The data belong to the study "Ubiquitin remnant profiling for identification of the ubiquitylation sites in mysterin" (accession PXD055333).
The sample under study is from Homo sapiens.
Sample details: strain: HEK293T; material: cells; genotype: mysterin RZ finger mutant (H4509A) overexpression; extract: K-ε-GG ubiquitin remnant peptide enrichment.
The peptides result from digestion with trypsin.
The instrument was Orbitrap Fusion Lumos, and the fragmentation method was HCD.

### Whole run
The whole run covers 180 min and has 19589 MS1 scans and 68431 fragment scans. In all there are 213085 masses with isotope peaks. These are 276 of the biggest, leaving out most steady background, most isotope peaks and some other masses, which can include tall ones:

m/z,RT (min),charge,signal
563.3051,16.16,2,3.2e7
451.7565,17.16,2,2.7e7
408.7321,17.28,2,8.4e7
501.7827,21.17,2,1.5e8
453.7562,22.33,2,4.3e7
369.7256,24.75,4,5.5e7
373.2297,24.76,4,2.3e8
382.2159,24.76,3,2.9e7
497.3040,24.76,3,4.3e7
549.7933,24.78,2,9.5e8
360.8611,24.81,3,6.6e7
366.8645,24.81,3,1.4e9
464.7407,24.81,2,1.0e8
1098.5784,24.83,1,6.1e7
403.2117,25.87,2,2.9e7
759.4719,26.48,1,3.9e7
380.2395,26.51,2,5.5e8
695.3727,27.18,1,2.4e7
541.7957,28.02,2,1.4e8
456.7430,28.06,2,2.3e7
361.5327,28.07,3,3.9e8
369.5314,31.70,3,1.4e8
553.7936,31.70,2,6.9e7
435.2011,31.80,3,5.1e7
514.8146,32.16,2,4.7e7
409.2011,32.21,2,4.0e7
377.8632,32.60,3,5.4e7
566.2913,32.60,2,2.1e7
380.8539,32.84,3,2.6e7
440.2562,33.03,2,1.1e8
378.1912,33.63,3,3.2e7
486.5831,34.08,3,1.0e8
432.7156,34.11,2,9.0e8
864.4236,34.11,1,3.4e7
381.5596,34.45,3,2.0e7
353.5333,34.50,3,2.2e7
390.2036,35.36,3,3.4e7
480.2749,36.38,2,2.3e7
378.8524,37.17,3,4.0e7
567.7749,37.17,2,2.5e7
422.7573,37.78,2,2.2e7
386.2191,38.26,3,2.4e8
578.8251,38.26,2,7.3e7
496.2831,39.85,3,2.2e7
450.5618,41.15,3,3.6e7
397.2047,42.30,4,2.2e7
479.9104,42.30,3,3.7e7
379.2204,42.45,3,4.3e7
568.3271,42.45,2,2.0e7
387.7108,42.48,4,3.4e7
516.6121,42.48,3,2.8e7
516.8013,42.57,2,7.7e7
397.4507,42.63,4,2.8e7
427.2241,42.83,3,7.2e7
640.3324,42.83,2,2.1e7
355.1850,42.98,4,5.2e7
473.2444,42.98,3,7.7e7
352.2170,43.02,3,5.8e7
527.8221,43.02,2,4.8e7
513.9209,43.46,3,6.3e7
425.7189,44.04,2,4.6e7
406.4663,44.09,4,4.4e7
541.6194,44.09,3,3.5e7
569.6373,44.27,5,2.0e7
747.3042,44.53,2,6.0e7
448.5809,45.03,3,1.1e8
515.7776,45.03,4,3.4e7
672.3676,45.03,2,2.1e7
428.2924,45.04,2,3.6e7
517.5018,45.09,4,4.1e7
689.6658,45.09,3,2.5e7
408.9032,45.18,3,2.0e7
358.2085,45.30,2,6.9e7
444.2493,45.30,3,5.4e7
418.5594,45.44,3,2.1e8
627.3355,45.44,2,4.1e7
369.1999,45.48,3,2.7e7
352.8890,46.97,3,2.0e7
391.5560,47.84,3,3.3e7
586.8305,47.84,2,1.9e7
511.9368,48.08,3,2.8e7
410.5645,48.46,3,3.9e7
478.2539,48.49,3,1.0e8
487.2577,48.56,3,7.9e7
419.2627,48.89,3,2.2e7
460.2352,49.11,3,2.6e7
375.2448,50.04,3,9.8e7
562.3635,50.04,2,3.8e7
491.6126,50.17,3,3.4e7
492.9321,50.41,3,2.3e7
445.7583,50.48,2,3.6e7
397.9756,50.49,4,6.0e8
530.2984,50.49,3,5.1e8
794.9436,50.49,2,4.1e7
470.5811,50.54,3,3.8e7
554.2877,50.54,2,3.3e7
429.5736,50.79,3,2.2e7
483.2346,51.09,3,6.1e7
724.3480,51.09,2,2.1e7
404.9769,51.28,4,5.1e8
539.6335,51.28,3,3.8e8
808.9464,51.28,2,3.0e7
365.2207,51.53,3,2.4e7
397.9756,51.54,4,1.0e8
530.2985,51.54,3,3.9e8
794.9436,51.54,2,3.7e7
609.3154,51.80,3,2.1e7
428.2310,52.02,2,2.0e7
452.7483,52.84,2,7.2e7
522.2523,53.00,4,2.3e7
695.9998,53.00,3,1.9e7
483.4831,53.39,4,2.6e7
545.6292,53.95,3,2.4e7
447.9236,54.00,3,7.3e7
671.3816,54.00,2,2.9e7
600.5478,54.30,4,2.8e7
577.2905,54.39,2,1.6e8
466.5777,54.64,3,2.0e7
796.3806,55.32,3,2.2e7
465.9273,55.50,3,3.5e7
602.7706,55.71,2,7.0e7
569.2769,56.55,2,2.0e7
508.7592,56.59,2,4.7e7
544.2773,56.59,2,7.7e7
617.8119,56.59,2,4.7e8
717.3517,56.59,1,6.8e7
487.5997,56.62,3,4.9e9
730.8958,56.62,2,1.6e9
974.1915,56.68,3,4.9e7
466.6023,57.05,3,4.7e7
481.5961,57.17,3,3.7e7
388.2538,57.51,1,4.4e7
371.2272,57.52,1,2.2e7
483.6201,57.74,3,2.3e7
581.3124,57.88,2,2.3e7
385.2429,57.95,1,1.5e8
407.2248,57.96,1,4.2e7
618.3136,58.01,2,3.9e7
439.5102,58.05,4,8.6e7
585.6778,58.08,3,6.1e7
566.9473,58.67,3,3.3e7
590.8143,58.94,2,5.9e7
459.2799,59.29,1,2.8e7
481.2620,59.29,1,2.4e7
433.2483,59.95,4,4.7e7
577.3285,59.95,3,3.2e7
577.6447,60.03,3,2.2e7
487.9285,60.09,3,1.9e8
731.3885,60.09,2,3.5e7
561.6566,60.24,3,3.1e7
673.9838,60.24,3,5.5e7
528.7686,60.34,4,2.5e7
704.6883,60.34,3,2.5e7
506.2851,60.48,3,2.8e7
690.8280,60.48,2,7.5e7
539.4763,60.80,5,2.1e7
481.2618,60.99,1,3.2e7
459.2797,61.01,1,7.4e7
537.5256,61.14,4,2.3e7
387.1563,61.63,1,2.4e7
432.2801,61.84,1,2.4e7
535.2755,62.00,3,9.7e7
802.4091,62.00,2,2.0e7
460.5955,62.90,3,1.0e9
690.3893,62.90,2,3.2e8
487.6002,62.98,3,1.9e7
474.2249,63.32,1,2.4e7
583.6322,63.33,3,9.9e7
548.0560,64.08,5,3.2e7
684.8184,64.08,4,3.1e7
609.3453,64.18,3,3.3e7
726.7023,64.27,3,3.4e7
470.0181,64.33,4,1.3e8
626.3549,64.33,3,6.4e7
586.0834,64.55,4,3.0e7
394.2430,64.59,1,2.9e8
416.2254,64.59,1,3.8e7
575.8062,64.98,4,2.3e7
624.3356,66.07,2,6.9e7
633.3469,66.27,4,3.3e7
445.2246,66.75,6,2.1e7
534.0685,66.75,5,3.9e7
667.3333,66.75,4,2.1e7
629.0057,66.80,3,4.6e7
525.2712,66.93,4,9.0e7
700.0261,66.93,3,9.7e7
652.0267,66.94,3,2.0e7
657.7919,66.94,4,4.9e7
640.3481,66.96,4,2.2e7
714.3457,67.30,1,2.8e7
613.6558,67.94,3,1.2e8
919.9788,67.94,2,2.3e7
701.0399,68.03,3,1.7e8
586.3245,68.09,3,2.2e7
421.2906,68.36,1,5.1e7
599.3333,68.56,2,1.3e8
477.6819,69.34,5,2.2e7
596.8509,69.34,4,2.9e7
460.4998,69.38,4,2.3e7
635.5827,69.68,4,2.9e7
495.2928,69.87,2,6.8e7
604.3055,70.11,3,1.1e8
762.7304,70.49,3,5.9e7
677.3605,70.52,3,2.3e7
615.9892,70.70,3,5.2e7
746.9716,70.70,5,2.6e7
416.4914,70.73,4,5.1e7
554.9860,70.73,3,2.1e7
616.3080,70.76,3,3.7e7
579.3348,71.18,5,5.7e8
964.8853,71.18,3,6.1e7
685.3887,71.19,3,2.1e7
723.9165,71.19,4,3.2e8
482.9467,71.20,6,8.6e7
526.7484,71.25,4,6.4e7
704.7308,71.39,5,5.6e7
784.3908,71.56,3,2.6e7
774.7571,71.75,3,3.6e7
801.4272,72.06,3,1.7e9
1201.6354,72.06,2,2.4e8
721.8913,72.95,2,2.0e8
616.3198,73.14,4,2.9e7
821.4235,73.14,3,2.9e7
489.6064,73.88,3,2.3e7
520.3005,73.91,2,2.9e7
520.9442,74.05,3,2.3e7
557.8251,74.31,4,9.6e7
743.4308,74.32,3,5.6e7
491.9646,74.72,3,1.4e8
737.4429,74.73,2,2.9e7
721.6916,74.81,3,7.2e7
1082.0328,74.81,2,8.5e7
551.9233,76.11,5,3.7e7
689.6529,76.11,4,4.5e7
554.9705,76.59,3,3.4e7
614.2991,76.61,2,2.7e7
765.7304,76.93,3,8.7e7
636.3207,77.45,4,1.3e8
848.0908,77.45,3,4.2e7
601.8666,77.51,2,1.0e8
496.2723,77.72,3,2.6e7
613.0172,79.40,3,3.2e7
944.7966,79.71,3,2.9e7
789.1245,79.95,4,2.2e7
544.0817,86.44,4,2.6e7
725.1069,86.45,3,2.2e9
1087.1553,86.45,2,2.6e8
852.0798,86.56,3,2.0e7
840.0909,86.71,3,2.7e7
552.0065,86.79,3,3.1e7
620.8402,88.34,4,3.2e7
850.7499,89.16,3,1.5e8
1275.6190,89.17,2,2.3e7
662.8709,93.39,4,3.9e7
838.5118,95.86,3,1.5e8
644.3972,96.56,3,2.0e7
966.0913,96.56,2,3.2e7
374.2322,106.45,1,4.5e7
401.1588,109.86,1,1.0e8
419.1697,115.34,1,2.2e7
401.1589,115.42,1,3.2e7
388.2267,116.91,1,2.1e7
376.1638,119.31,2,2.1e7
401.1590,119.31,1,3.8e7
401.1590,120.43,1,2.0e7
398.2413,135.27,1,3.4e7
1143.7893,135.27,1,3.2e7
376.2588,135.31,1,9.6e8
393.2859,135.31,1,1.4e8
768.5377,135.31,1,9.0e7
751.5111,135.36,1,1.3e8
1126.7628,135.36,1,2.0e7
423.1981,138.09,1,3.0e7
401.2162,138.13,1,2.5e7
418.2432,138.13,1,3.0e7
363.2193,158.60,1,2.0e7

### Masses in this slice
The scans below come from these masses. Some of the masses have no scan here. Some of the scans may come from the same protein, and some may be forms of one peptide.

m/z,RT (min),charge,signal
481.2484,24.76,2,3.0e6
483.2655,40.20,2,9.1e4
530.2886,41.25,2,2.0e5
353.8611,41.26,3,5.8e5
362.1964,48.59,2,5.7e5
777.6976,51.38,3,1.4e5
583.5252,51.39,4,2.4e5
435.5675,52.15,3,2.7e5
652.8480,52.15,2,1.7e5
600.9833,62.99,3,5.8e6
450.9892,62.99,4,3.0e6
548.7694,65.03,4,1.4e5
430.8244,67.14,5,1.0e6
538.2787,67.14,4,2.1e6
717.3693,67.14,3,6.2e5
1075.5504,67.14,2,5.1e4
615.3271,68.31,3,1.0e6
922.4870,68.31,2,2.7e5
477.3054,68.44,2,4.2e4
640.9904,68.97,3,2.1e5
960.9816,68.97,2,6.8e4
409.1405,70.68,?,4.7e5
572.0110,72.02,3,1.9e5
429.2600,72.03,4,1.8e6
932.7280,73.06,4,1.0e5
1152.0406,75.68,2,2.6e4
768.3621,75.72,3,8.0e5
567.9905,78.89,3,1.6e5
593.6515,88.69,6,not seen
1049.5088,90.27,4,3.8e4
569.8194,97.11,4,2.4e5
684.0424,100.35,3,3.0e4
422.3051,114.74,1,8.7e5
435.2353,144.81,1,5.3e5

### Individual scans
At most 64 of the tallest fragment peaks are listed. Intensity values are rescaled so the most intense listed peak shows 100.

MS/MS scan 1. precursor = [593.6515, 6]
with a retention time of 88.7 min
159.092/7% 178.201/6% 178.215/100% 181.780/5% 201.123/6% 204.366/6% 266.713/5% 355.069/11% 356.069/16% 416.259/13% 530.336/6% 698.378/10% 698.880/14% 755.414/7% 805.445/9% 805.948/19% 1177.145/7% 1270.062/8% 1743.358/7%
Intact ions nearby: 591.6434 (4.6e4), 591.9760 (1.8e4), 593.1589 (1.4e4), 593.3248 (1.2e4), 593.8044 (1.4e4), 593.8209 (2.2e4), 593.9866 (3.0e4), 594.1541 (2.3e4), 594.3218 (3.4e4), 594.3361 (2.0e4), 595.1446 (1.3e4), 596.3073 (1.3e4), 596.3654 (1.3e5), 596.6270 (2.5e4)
Sequence: unknown

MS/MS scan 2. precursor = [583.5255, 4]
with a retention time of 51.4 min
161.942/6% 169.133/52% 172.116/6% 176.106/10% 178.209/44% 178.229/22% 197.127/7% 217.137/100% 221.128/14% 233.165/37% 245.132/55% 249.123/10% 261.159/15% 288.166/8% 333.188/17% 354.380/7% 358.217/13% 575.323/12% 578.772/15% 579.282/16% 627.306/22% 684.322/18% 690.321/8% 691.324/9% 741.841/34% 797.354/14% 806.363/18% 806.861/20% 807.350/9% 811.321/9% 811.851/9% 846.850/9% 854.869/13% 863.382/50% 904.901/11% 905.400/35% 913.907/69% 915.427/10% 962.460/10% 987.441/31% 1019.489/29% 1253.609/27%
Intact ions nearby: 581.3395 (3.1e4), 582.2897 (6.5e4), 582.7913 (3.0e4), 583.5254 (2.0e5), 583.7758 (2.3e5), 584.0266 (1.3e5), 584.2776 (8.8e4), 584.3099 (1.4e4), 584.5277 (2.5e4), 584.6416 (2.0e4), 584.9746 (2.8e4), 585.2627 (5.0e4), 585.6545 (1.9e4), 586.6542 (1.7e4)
Sequence: IMLFTNEDNPHGNDSAK[GG]ASR (0.99)
Fragment matches: a2 (217.137), y16²⁺ (913.907), b2 (245.132), y15²⁺ (863.382), int(LF-CO) (233.165), y16-NH3²⁺ (905.400), y13²⁺ (741.841), y17²⁺ (987.441), y9 (1019.489), y11 (1253.609), y11²⁺ (627.306), y14²⁺ M+1 (806.861), y14²⁺ (806.363), y12²⁺ (684.322), y3 (333.188), y10²⁺ (578.772), int(LF) (261.159), y14-H2O²⁺ (797.354), int(FT-CO) (221.128), y15-NH3²⁺ (854.869), b3 (358.217), y4 (575.323), y16-H2O²⁺ (904.901), y8 (962.460), int(FT) (249.123), y4²⁺ (288.166)

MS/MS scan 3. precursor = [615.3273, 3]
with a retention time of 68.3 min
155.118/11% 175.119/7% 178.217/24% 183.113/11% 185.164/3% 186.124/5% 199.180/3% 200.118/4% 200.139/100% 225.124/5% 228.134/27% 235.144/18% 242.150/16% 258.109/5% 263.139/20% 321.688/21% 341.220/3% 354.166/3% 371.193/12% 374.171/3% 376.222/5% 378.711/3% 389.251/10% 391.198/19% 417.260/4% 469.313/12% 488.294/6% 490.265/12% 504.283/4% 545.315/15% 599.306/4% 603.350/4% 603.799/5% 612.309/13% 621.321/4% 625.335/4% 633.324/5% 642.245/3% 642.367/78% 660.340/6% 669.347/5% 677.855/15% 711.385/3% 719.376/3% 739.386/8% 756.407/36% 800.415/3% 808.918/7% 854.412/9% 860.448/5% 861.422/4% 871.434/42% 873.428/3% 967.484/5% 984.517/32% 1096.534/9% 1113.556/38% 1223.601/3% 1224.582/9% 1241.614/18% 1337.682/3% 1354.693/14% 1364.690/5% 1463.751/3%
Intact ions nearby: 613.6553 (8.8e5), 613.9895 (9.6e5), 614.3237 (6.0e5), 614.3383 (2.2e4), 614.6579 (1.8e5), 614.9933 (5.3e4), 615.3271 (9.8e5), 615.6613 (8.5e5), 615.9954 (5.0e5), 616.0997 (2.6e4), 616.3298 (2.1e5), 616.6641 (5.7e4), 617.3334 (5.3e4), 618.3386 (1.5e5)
Sequence: NIYVLQELDNPGAK[GG]R (0.99)
Fragment matches: a2 (200.139), y5 (642.367), y7 (871.434), y9 (1113.556), y6 (756.407), y8 (984.517), b2 (228.134), y5²⁺ (321.688), int(YV) (263.139), b3 (391.198), int(YV-CO) (235.144), y10 (1241.614), int(LQ) (242.150), y4 (545.315), y11²⁺ (677.855), y11 (1354.693), y10-H2O²⁺ (612.309), b4 (490.265), int(LQE) (371.193), y9-NH3 (1096.534), y10-NH3 (1224.582), y7-NH3 (854.412), y6-NH3 (739.386), y13²⁺ (808.918), y1 (175.119), y3 (488.294), int(IYV) (376.222), y11-NH3²⁺ (669.347), int(QE) (258.109), b7 (860.448), y8-NH3 (967.484), int(YVLQ) (504.283), y10²⁺ (621.321), y2 (417.260), b5 (603.350), y5-NH3 (625.335), y11-NH3 (1337.682), y6²⁺ (378.711), y13-NH3²⁺ (800.415), b3-NH3 (374.171), y10-H2O (1223.601), int(VLQ) (341.220)

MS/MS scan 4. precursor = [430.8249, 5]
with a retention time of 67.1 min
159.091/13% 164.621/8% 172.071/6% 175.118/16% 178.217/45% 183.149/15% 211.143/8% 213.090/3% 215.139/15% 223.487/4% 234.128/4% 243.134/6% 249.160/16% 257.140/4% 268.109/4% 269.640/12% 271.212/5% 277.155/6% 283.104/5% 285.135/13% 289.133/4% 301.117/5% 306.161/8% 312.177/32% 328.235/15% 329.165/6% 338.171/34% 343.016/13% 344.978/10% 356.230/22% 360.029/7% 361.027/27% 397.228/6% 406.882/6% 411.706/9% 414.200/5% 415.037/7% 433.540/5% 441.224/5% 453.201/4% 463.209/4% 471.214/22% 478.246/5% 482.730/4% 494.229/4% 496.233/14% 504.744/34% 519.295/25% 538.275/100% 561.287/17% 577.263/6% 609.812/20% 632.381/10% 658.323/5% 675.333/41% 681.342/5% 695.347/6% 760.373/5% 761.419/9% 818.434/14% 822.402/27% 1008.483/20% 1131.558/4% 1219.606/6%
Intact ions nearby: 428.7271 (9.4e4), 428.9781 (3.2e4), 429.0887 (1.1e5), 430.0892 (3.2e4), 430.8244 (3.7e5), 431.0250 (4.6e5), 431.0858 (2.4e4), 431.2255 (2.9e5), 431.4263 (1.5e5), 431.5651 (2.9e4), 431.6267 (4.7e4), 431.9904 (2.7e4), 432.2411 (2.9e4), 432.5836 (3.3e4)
Sequence: K[GG]LYLEGNPLWFHPEHR (0.99)
Fragment matches: y4 (538.275), y5 (675.333), y5²⁺ (338.171), y7²⁺ (504.744), y2 (312.177), y6 (822.402), b3 (519.295), int(WFH) (471.214), b2 (356.230), y9²⁺ (609.812), y7 (1008.483), y8²⁺ (561.287), y1 (175.118), int(LY-CO) (249.160), a2 (328.235), int(LE-CO) (215.139), int(PL-CO) (183.149), y7-NH3²⁺ (496.233), b6 (818.434), imm(W) (159.091), int(FH) (285.135), y4²⁺ (269.640), b4 (632.381), b5 (761.419), y6²⁺ (411.706), int(PL) (211.143), y9³⁺ (406.882), int(LE) (243.134), int(PLW) (397.228), int(GN) (172.071), y11²⁺ (695.347), y5-H2O²⁺ (329.165), int(LY) (277.155), int(EGN-H2O) (283.104), int(LEGN) (414.200), int(EGN) (301.117), y3 (441.224), y10-NH3²⁺ (658.323), int(FH-CO) (257.140)

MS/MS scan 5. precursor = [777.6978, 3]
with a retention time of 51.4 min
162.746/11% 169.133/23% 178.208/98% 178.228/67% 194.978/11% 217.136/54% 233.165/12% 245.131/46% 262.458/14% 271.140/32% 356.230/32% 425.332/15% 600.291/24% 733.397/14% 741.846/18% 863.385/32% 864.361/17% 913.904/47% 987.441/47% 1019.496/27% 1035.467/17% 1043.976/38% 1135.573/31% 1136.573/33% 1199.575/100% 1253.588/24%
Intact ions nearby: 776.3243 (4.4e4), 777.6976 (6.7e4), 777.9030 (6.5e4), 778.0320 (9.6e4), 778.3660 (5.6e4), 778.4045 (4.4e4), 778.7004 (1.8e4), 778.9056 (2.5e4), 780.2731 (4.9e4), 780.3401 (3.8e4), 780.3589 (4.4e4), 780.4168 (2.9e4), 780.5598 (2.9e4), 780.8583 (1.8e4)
The same neutral mass as scan 2, at another charge and at about the same time. The peaks in common include that scan's b2, y9, y11, y13²⁺, y15²⁺, y16²⁺ and y17²⁺.
Sequence: IMLFTNEDNPHGNDSAK[GG]ASR (0.90)
Fragment matches: a2 (217.136), y17²⁺ (987.441), y16²⁺ (913.904), b2 (245.131), y18²⁺ (1043.976), y15²⁺ (863.385), y9 (1019.496), y11 (1253.588), y13²⁺ (741.846), b18²⁺ (1035.467), y6 (733.397)

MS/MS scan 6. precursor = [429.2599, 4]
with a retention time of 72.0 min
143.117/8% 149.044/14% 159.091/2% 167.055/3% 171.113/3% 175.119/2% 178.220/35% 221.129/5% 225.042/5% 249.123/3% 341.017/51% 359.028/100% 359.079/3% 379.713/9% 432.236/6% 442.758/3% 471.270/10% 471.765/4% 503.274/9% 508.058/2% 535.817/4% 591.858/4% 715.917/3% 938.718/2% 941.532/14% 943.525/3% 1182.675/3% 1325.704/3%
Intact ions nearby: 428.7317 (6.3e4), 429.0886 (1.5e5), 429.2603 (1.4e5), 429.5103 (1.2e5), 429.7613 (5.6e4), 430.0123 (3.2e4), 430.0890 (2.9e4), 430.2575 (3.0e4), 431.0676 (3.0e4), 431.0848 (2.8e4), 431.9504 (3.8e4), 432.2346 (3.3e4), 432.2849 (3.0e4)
Sequence: LGLTFLKPK[GG]VAAWR (0.99)
Fragment matches: y7 (941.532), y7²⁺ (471.270), y4 (503.274), a2 (143.117), y3 (432.236), y9²⁺ (591.858), b2 (171.113), y11²⁺ (715.917), y1 (175.119), imm(W) (159.091)

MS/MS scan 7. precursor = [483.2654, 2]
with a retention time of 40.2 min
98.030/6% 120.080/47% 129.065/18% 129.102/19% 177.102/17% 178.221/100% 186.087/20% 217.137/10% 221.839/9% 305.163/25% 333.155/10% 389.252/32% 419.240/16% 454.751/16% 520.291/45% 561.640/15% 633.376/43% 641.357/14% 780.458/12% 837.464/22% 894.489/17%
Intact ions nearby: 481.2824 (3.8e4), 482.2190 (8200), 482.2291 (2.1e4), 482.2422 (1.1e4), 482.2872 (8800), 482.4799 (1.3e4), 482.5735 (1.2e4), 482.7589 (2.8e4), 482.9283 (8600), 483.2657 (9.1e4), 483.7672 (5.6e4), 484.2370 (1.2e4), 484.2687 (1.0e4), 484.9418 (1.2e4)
Sequence: AGGFLMK[GG]K (0.90); else AGGFLMKK[GG] (0.05)
The peaks do not settle the modification site.
Fragment matches, taking the likeliest candidate: imm(F) (120.080), y3 (520.291), y4 (633.376), y2 (389.252), a4 (305.163), y6 (837.464), b3 (186.087), y1-H2O (129.102), b2 (129.065), y7 (894.489), y6²⁺ (419.240), b4 (333.155)

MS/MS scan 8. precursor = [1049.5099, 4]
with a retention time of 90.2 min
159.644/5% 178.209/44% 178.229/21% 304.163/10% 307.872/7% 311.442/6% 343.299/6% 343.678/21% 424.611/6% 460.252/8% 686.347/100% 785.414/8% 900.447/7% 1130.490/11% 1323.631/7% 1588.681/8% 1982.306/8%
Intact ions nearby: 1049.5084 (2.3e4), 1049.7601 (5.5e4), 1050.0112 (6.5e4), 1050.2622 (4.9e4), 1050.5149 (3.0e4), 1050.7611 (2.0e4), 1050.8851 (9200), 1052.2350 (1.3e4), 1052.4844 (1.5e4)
Sequence: SLAANLQLLTQGQSEQK[GG]PLILTEDDDEDDDVPEGVER (0.60); else other (0.40)
Fragment matches: y6 (686.347), y6²⁺ (343.678), y10 (1130.490), y2 (304.163), y7 (785.414), y4 (460.252), y8 (900.447)

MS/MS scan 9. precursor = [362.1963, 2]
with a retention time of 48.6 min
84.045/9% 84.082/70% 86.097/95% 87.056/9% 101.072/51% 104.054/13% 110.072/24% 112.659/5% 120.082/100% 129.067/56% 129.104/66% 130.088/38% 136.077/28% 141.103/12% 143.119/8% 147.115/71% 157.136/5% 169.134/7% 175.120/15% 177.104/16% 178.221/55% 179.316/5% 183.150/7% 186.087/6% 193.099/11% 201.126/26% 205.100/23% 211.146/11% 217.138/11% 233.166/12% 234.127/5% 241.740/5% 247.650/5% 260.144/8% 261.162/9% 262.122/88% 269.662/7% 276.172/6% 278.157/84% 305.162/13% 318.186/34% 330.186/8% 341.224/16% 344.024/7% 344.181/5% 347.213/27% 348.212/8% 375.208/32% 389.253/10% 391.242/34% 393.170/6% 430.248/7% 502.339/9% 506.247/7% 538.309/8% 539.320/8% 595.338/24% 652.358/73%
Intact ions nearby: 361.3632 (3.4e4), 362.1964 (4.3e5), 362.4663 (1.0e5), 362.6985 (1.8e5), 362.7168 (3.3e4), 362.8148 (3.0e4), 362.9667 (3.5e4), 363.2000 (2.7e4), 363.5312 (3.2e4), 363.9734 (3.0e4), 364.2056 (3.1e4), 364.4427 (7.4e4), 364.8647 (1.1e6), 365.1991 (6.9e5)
Relative to scan 7, this peptide measures about 242.14 Da lighter. The peaks in common include that scan's b2 and b3. Moved by the same mass: that scan's y2 to 147.115 (y1 here), y3 to 278.157 (y2 here), y4 to 391.242 (y3 here), y6 to 595.338 (y5 here), y7 to 652.358 (y6 here).
Sequence: AGGFLMK (0.99)
Fragment matches: imm(F) (120.082), imm(L/I) (86.097), int(GGF) (262.122), y2 (278.157), y6 (652.358), y1 (147.115), imm(K-NH3) (84.082), y1-H2O (129.104), b2 (129.067), a2 (101.072), y1-NH3 (130.088), int(GFL) (318.186), y3 (391.242), int(GGFL) (375.208), y5 (595.338), int(GF) (205.100), int(GF-CO) (177.104), imm(M) (104.054), int(FL-CO) (233.166), int(FL) (261.162), y2-H2O (260.144), y4 (538.309), y4²⁺ (269.662), b3 (186.087)

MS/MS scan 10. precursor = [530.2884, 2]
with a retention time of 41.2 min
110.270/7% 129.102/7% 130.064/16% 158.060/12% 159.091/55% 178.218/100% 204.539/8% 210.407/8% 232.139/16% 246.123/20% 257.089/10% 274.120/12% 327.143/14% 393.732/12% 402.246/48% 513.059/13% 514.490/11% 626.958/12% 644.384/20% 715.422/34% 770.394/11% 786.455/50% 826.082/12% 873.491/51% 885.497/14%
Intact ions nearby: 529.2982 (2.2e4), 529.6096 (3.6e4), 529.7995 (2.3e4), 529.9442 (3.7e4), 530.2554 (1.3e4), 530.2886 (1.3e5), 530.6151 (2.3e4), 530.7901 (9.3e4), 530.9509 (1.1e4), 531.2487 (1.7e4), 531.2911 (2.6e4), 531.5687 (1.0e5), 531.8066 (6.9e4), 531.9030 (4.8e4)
Sequence: WSAAK[GG]GIGR (0.99)
Fragment matches: imm(W) (159.091), y8 (873.491), y7 (786.455), y4 (402.246), y6 (715.422), y5 (644.384), a2 (246.123), y2 (232.139), b3-H2O (327.143), b2 (274.120), y7²⁺ (393.732)

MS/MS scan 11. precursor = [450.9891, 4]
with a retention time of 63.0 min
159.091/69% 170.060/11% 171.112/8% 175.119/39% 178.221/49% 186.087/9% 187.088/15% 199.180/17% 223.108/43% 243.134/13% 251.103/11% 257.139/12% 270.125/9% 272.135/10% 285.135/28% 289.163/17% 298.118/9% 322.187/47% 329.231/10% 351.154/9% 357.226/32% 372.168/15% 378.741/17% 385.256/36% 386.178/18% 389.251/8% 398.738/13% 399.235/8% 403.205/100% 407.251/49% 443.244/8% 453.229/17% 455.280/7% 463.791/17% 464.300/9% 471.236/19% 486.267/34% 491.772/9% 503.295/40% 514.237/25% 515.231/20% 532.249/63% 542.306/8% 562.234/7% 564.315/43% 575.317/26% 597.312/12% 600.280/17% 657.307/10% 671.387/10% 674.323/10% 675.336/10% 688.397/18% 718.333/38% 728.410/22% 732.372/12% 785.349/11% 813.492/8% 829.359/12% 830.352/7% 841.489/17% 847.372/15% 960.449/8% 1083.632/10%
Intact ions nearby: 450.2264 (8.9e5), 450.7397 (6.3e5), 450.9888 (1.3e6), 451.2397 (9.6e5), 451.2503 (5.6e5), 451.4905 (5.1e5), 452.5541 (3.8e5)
Sequence: RSIEK[GG]LLEWENNR (0.99)
Fragment matches: y3 (403.205), imm(W) (159.091), y4 (532.249), y1 (175.119), y5 (718.333), b4 (486.267), b3 (357.226), y4-H2O (514.237), b5 (728.410), y3-NH3 (386.178), y2 (289.163), b6 (841.489), y6 (847.372), int(IE) (243.134), y6-H2O (829.359), b8 (1083.632), y2-NH3 (272.135), a3 (329.231), y5-NH3²⁺ (351.154), y7 (960.449), a6 (813.492), b8²⁺ (542.306), y6-NH3 (830.352)
Further peaks fit a co-eluting peptide: HFSVEGQLEFR/3 at m/z 450.23, with b2 (285.135), y2 (322.187), b3 (372.168), b4 (471.236), y4 (564.315), b5 (600.280)

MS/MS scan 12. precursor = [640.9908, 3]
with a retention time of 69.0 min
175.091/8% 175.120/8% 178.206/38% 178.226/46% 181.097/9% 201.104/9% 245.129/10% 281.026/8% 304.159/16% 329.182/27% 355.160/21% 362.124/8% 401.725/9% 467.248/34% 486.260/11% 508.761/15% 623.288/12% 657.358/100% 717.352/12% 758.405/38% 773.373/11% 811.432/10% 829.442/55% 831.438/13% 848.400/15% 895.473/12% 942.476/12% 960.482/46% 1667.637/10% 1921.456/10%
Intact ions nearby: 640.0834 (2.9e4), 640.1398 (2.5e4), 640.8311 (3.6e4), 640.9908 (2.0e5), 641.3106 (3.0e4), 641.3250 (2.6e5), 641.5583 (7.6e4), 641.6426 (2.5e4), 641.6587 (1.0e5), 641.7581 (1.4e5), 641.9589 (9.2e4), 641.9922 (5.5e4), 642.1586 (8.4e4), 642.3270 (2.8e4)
Sequence: MPFTEK[GG]IMATPEQVGK (0.90)
Fragment matches: y6 (657.358), y8 (829.442), y9 (960.482), y7 (758.405), y6²⁺ (329.182), int(PEQ) (355.160), b6 (848.400), int(PFTEK[GG]) (717.352), y9-H2O (942.476), y8-H2O (811.432), int(PF) (245.129), a2 (201.104)

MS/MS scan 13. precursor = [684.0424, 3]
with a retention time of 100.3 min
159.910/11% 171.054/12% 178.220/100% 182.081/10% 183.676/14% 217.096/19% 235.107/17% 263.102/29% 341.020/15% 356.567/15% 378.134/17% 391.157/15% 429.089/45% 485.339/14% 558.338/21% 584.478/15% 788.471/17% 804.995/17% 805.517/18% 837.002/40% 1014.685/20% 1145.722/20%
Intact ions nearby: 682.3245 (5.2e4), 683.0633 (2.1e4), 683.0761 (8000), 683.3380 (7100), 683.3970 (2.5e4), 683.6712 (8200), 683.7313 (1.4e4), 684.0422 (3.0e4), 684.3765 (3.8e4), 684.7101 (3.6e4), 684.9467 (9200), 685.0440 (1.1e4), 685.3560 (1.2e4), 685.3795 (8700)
Sequence: FDDPGLM[Oxidation]LMGFKPLVLLK (0.85); else other (0.15)
Fragment matches: y15²⁺ (837.002), b2 (263.102), y15³⁺ (558.338), y10 (1145.722), y9 (1014.685), a2 (235.107), y14²⁺ (788.471), b3 (378.134)

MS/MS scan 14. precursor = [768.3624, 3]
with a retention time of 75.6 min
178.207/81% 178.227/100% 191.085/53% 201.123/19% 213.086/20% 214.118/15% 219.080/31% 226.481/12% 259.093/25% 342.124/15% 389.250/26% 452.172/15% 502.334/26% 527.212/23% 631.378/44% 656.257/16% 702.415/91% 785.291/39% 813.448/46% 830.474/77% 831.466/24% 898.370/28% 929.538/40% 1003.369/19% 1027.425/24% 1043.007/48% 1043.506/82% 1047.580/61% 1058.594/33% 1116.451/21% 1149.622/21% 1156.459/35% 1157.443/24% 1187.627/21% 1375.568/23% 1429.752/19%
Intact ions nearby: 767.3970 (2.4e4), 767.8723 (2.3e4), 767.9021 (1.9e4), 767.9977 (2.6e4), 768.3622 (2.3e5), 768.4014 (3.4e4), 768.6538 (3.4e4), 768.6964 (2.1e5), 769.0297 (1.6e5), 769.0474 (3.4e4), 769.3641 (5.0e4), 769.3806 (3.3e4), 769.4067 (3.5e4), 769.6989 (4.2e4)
Sequence: MSPDEGQEELEEVQAELK[GG]K (0.98)
Fragment matches: y5 (702.415), y17²⁺ M+1 (1043.506), y6 (830.474), a2 (191.085), y17²⁺ (1043.007), y6-NH3 (813.448), y4 (631.378), y7 (929.538), y8 (1058.594), b2 (219.080), y2 (389.250), y3 (502.334), int(EE) (259.093), int(PDEGQ) (527.212), b10 (1116.451), y9 (1187.627), int(PD) (213.086), y11 (1429.752), b9 (1003.369)

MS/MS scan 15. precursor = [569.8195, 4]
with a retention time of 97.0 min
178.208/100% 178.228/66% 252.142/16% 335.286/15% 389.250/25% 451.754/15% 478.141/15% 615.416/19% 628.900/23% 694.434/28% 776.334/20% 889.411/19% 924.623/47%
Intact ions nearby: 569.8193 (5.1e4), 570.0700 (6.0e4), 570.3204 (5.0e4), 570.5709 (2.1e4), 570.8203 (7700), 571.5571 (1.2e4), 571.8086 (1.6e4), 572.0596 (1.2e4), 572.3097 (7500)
Sequence: FDDPGLMLMGFKPLVLLK[GG]K (0.85); else other (0.15)
Fragment matches: y7 (924.623), y11²⁺ (694.434), y2 (389.250), y10²⁺ (628.900), b7 (776.334), b8 (889.411), y4 (615.416)

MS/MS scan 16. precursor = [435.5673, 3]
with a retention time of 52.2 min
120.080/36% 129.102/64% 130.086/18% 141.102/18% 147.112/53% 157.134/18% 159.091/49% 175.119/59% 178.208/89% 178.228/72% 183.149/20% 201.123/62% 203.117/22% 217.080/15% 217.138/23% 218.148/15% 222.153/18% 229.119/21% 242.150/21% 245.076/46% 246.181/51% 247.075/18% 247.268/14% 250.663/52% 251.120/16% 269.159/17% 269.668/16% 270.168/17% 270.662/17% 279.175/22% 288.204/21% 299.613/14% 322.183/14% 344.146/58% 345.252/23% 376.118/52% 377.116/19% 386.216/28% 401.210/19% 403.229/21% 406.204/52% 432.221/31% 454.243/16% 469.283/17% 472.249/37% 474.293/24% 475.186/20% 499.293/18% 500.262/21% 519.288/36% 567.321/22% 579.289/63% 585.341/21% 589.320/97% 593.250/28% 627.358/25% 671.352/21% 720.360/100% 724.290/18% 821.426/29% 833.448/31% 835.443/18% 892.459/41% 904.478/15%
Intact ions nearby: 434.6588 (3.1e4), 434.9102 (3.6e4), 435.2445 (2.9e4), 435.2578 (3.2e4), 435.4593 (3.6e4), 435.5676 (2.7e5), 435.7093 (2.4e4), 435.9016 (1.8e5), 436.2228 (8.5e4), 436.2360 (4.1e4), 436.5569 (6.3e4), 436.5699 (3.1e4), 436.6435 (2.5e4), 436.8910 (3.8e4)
Sequence: GTK[GG]ALMDEVVK (0.99)
Fragment matches: y6 (720.360), y5 (589.320), y1-H2O (129.102), int(DEV) (344.146), y1 (147.112), int(MDE) (376.118), y2 (246.181), b4 (472.249), y7 (833.448), y4 (474.293), y3 (345.252), b5-H2O (567.321), b5 (585.341), int(MDEV) (475.186), b3 (401.210), y1-NH3 (130.086), b4-H2O (454.243), y8 (904.478)

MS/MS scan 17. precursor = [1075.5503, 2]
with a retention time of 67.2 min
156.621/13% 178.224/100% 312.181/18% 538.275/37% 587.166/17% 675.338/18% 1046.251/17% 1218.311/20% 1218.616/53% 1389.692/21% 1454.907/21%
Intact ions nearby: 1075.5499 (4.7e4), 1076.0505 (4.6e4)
Same neutral mass as scan 4, in a different charge state and at about the same time. The peaks in common include scan 4's y2, y4 and y5.
Sequence: K[GG]LYLEGNPLWFHPEHR (0.90)
Fragment matches: y9 (1218.616), y4 (538.275), y11 (1389.692), y2 (312.181), y5 (675.338)

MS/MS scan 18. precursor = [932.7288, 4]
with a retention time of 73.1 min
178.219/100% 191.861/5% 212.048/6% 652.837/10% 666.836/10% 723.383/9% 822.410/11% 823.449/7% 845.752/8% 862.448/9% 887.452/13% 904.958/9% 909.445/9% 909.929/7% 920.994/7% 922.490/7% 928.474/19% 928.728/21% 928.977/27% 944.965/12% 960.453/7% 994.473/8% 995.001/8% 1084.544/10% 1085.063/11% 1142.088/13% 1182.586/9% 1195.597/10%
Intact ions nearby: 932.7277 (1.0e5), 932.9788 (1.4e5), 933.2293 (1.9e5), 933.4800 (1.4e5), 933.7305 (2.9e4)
Sequence: LAAQENRPVTDHLDEQAVQGLK[GG]QIHQQLYDR (0.60); else other (0.40)
Fragment matches: parent-NH3⁴⁺ M+2 (928.977), parent-NH3⁴⁺ M+1 (928.728), parent-NH3⁴⁺ (928.474), y18²⁺ (1142.088), b17²⁺ (944.965), y6 (822.410), b12²⁺ (666.836), b11 (1195.597), y17²⁺ (1084.544), y9-H2O (1182.586), b13²⁺ (723.383), b8-H2O (862.448), b16²⁺ (909.445)

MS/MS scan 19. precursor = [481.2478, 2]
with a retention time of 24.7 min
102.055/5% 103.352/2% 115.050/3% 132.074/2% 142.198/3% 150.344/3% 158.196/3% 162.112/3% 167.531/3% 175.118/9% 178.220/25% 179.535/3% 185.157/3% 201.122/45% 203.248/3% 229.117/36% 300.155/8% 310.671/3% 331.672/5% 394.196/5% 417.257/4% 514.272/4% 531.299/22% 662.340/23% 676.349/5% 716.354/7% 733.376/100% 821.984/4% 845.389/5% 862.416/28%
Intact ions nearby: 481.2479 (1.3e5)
Sequence: VEAMNK[GG]R (0.99)
Fragment matches: y5 (733.376), a2 (201.122), b2 (229.117), y6 (862.416), y4 (662.340), y3 (531.299), y1 (175.118), b3 (300.155), y5-NH3 (716.354), y6-NH3 (845.389), b6²⁺ (394.196), imm(E) (102.055), y4²⁺ (331.672), y3-NH3 (514.272), y2 (417.257)

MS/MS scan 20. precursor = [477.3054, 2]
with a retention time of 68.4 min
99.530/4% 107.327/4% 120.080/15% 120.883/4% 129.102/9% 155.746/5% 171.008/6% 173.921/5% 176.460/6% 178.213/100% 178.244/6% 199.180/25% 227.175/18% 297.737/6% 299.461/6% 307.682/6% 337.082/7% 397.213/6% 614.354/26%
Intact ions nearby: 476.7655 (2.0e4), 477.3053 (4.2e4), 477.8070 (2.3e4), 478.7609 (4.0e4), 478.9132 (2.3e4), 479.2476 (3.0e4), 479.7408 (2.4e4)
Sequence: none found

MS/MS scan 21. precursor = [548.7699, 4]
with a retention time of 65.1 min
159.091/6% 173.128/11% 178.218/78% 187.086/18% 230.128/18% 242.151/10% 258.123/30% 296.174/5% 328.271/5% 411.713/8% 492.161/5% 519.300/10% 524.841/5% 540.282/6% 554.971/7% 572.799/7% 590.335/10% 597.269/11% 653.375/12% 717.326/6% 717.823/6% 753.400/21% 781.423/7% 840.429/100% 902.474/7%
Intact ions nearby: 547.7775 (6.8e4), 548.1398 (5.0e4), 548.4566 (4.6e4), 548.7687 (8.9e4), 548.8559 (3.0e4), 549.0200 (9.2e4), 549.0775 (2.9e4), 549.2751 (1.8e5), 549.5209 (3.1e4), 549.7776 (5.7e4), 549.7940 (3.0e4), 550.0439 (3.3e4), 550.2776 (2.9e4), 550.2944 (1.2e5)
Sequence: LQAFGK[GG]EC[Carbamidomethyl]SFEQLEHVR (0.90)
Fragment matches: y5 (653.375), b2 (242.151), y6 (781.423), y9²⁺ (572.799), y11²⁺ M+1 (717.823), y4 (540.282), y11²⁺ (717.326)

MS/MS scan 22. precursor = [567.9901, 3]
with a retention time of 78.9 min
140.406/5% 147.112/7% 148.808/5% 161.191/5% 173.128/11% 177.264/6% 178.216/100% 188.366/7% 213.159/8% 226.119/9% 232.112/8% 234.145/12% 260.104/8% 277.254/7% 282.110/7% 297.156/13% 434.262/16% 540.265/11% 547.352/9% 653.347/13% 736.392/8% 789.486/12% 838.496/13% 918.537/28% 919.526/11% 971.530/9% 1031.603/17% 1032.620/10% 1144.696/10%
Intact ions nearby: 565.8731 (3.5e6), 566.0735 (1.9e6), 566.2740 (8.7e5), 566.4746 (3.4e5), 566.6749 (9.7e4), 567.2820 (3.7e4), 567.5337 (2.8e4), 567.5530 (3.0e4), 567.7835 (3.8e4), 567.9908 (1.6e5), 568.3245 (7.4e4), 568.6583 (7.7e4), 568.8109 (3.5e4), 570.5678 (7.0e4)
Sequence: QAVC[Carbamidomethyl]VLIEK[GG]LSLSK (0.99)
Fragment matches: y7 (918.537), y8 (1031.603), y4 (434.262), b6-H2O (653.347), y6 (789.486), y2 (234.145), b5-H2O (540.265), y9 (1144.696), y5 (547.352), y1 (147.112)

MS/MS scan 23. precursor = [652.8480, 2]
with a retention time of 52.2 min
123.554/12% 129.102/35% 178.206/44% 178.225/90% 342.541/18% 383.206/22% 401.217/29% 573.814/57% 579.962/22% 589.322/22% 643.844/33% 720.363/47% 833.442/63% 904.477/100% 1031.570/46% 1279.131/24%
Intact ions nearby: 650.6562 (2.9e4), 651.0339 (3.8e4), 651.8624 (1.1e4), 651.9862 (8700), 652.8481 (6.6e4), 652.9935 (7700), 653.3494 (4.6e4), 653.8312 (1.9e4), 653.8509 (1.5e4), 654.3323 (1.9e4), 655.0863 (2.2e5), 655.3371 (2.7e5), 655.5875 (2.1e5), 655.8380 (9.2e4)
Same neutral mass as scan 16, in a different charge state and at about the same time. The peaks in common include scan 16's b3, y5, y6, y7 and y8.
Sequence: GTK[GG]ALMDEVVK (0.99)
Fragment matches: y8 (904.477), y7 (833.442), y9²⁺ (573.814), y6 (720.363), y1-H2O (129.102), parent-H2O²⁺ (643.844), b3 (401.217), y5 (589.322), b3-H2O (383.206)

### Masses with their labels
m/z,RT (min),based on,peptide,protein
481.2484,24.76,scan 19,VEAMNK[GG]R,XRCC6
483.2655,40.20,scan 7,AGGFLMK[GG]K (site uncertain),PGK1
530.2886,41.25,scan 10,WSAAK[GG]GIGR,TBCD
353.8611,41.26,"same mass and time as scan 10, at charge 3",WSAAK[GG]GIGR,TBCD
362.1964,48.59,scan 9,AGGFLMK,PGK1
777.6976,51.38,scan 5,IMLFTNEDNPHGNDSAK[GG]ASR,XRCC6
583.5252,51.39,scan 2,IMLFTNEDNPHGNDSAK[GG]ASR,XRCC6
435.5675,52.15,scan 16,GTK[GG]ALMDEVVK,PGK1
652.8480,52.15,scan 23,GTK[GG]ALMDEVVK,PGK1
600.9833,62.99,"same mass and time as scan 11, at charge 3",RSIEK[GG]LLEWENNR,CHIC2
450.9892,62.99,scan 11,RSIEK[GG]LLEWENNR,CHIC2
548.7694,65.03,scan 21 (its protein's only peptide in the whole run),LQAFGK[GG]EC[Carbamidomethyl]SFEQLEHVR,CCDC28B (rests on one peptide)
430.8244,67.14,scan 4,K[GG]LYLEGNPLWFHPEHR,STK11IP
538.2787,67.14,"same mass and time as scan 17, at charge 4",K[GG]LYLEGNPLWFHPEHR,STK11IP
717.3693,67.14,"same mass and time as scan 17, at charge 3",K[GG]LYLEGNPLWFHPEHR,STK11IP
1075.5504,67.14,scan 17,K[GG]LYLEGNPLWFHPEHR,STK11IP
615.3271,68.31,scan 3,NIYVLQELDNPGAK[GG]R,XRCC6
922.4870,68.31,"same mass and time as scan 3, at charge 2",NIYVLQELDNPGAK[GG]R,XRCC6
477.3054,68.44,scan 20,unknown,-
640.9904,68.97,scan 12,MPFTEK[GG]IMATPEQVGK,XRCC6
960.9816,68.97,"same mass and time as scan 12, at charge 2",MPFTEK[GG]IMATPEQVGK,XRCC6
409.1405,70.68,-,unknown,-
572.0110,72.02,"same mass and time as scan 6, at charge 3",LGLTFLKPK[GG]VAAWR,TBCD
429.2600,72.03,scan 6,LGLTFLKPK[GG]VAAWR,TBCD
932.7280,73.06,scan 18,LAAQENRPVTDHLDEQAVQGLK[GG]QIHQQLYDR (uncertain),"TBCD, if the peptide is right"
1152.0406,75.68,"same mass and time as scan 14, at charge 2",MSPDEGQEELEEVQAELK[GG]K,TMEM165
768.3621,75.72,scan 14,MSPDEGQEELEEVQAELK[GG]K,TMEM165
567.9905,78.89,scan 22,QAVC[Carbamidomethyl]VLIEK[GG]LSLSK,TBCD
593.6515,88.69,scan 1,unknown,-
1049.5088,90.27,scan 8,SLAANLQLLTQGQSEQK[GG]PLILTEDDDEDDDVPEGVER (uncertain),"TBCD, if the peptide is right"
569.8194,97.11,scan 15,FDDPGLMLMGFKPLVLLK[GG]K,XRCC6
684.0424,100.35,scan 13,FDDPGLM[Oxidation]LMGFKPLVLLK,XRCC6
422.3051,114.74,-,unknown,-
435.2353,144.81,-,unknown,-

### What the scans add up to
- Scans 2, 3, 5, 12, 13, 15 and 19: 6 peptides of X-ray repair cross-complementing protein 6 (XRCC6, P12956). These scans cover residues 101-115, 166-185, 340-358, 446-461 and 511-517 of its 609 residues.
- Scans 6, 10 and 22: 3 peptides of Tubulin-specific chaperone D (TBCD, Q9BTW9). These scans cover residues 304-317, 378-386 and 678-691 of its 1192 residues. Scans 8 and 18 may belong here too.
- Scans 7, 9, 16 and 23: 3 peptides of Phosphoglycerate kinase 1 (PGK1, P00558). These scans cover residues 185-192 and 351-361 of its 417 residues.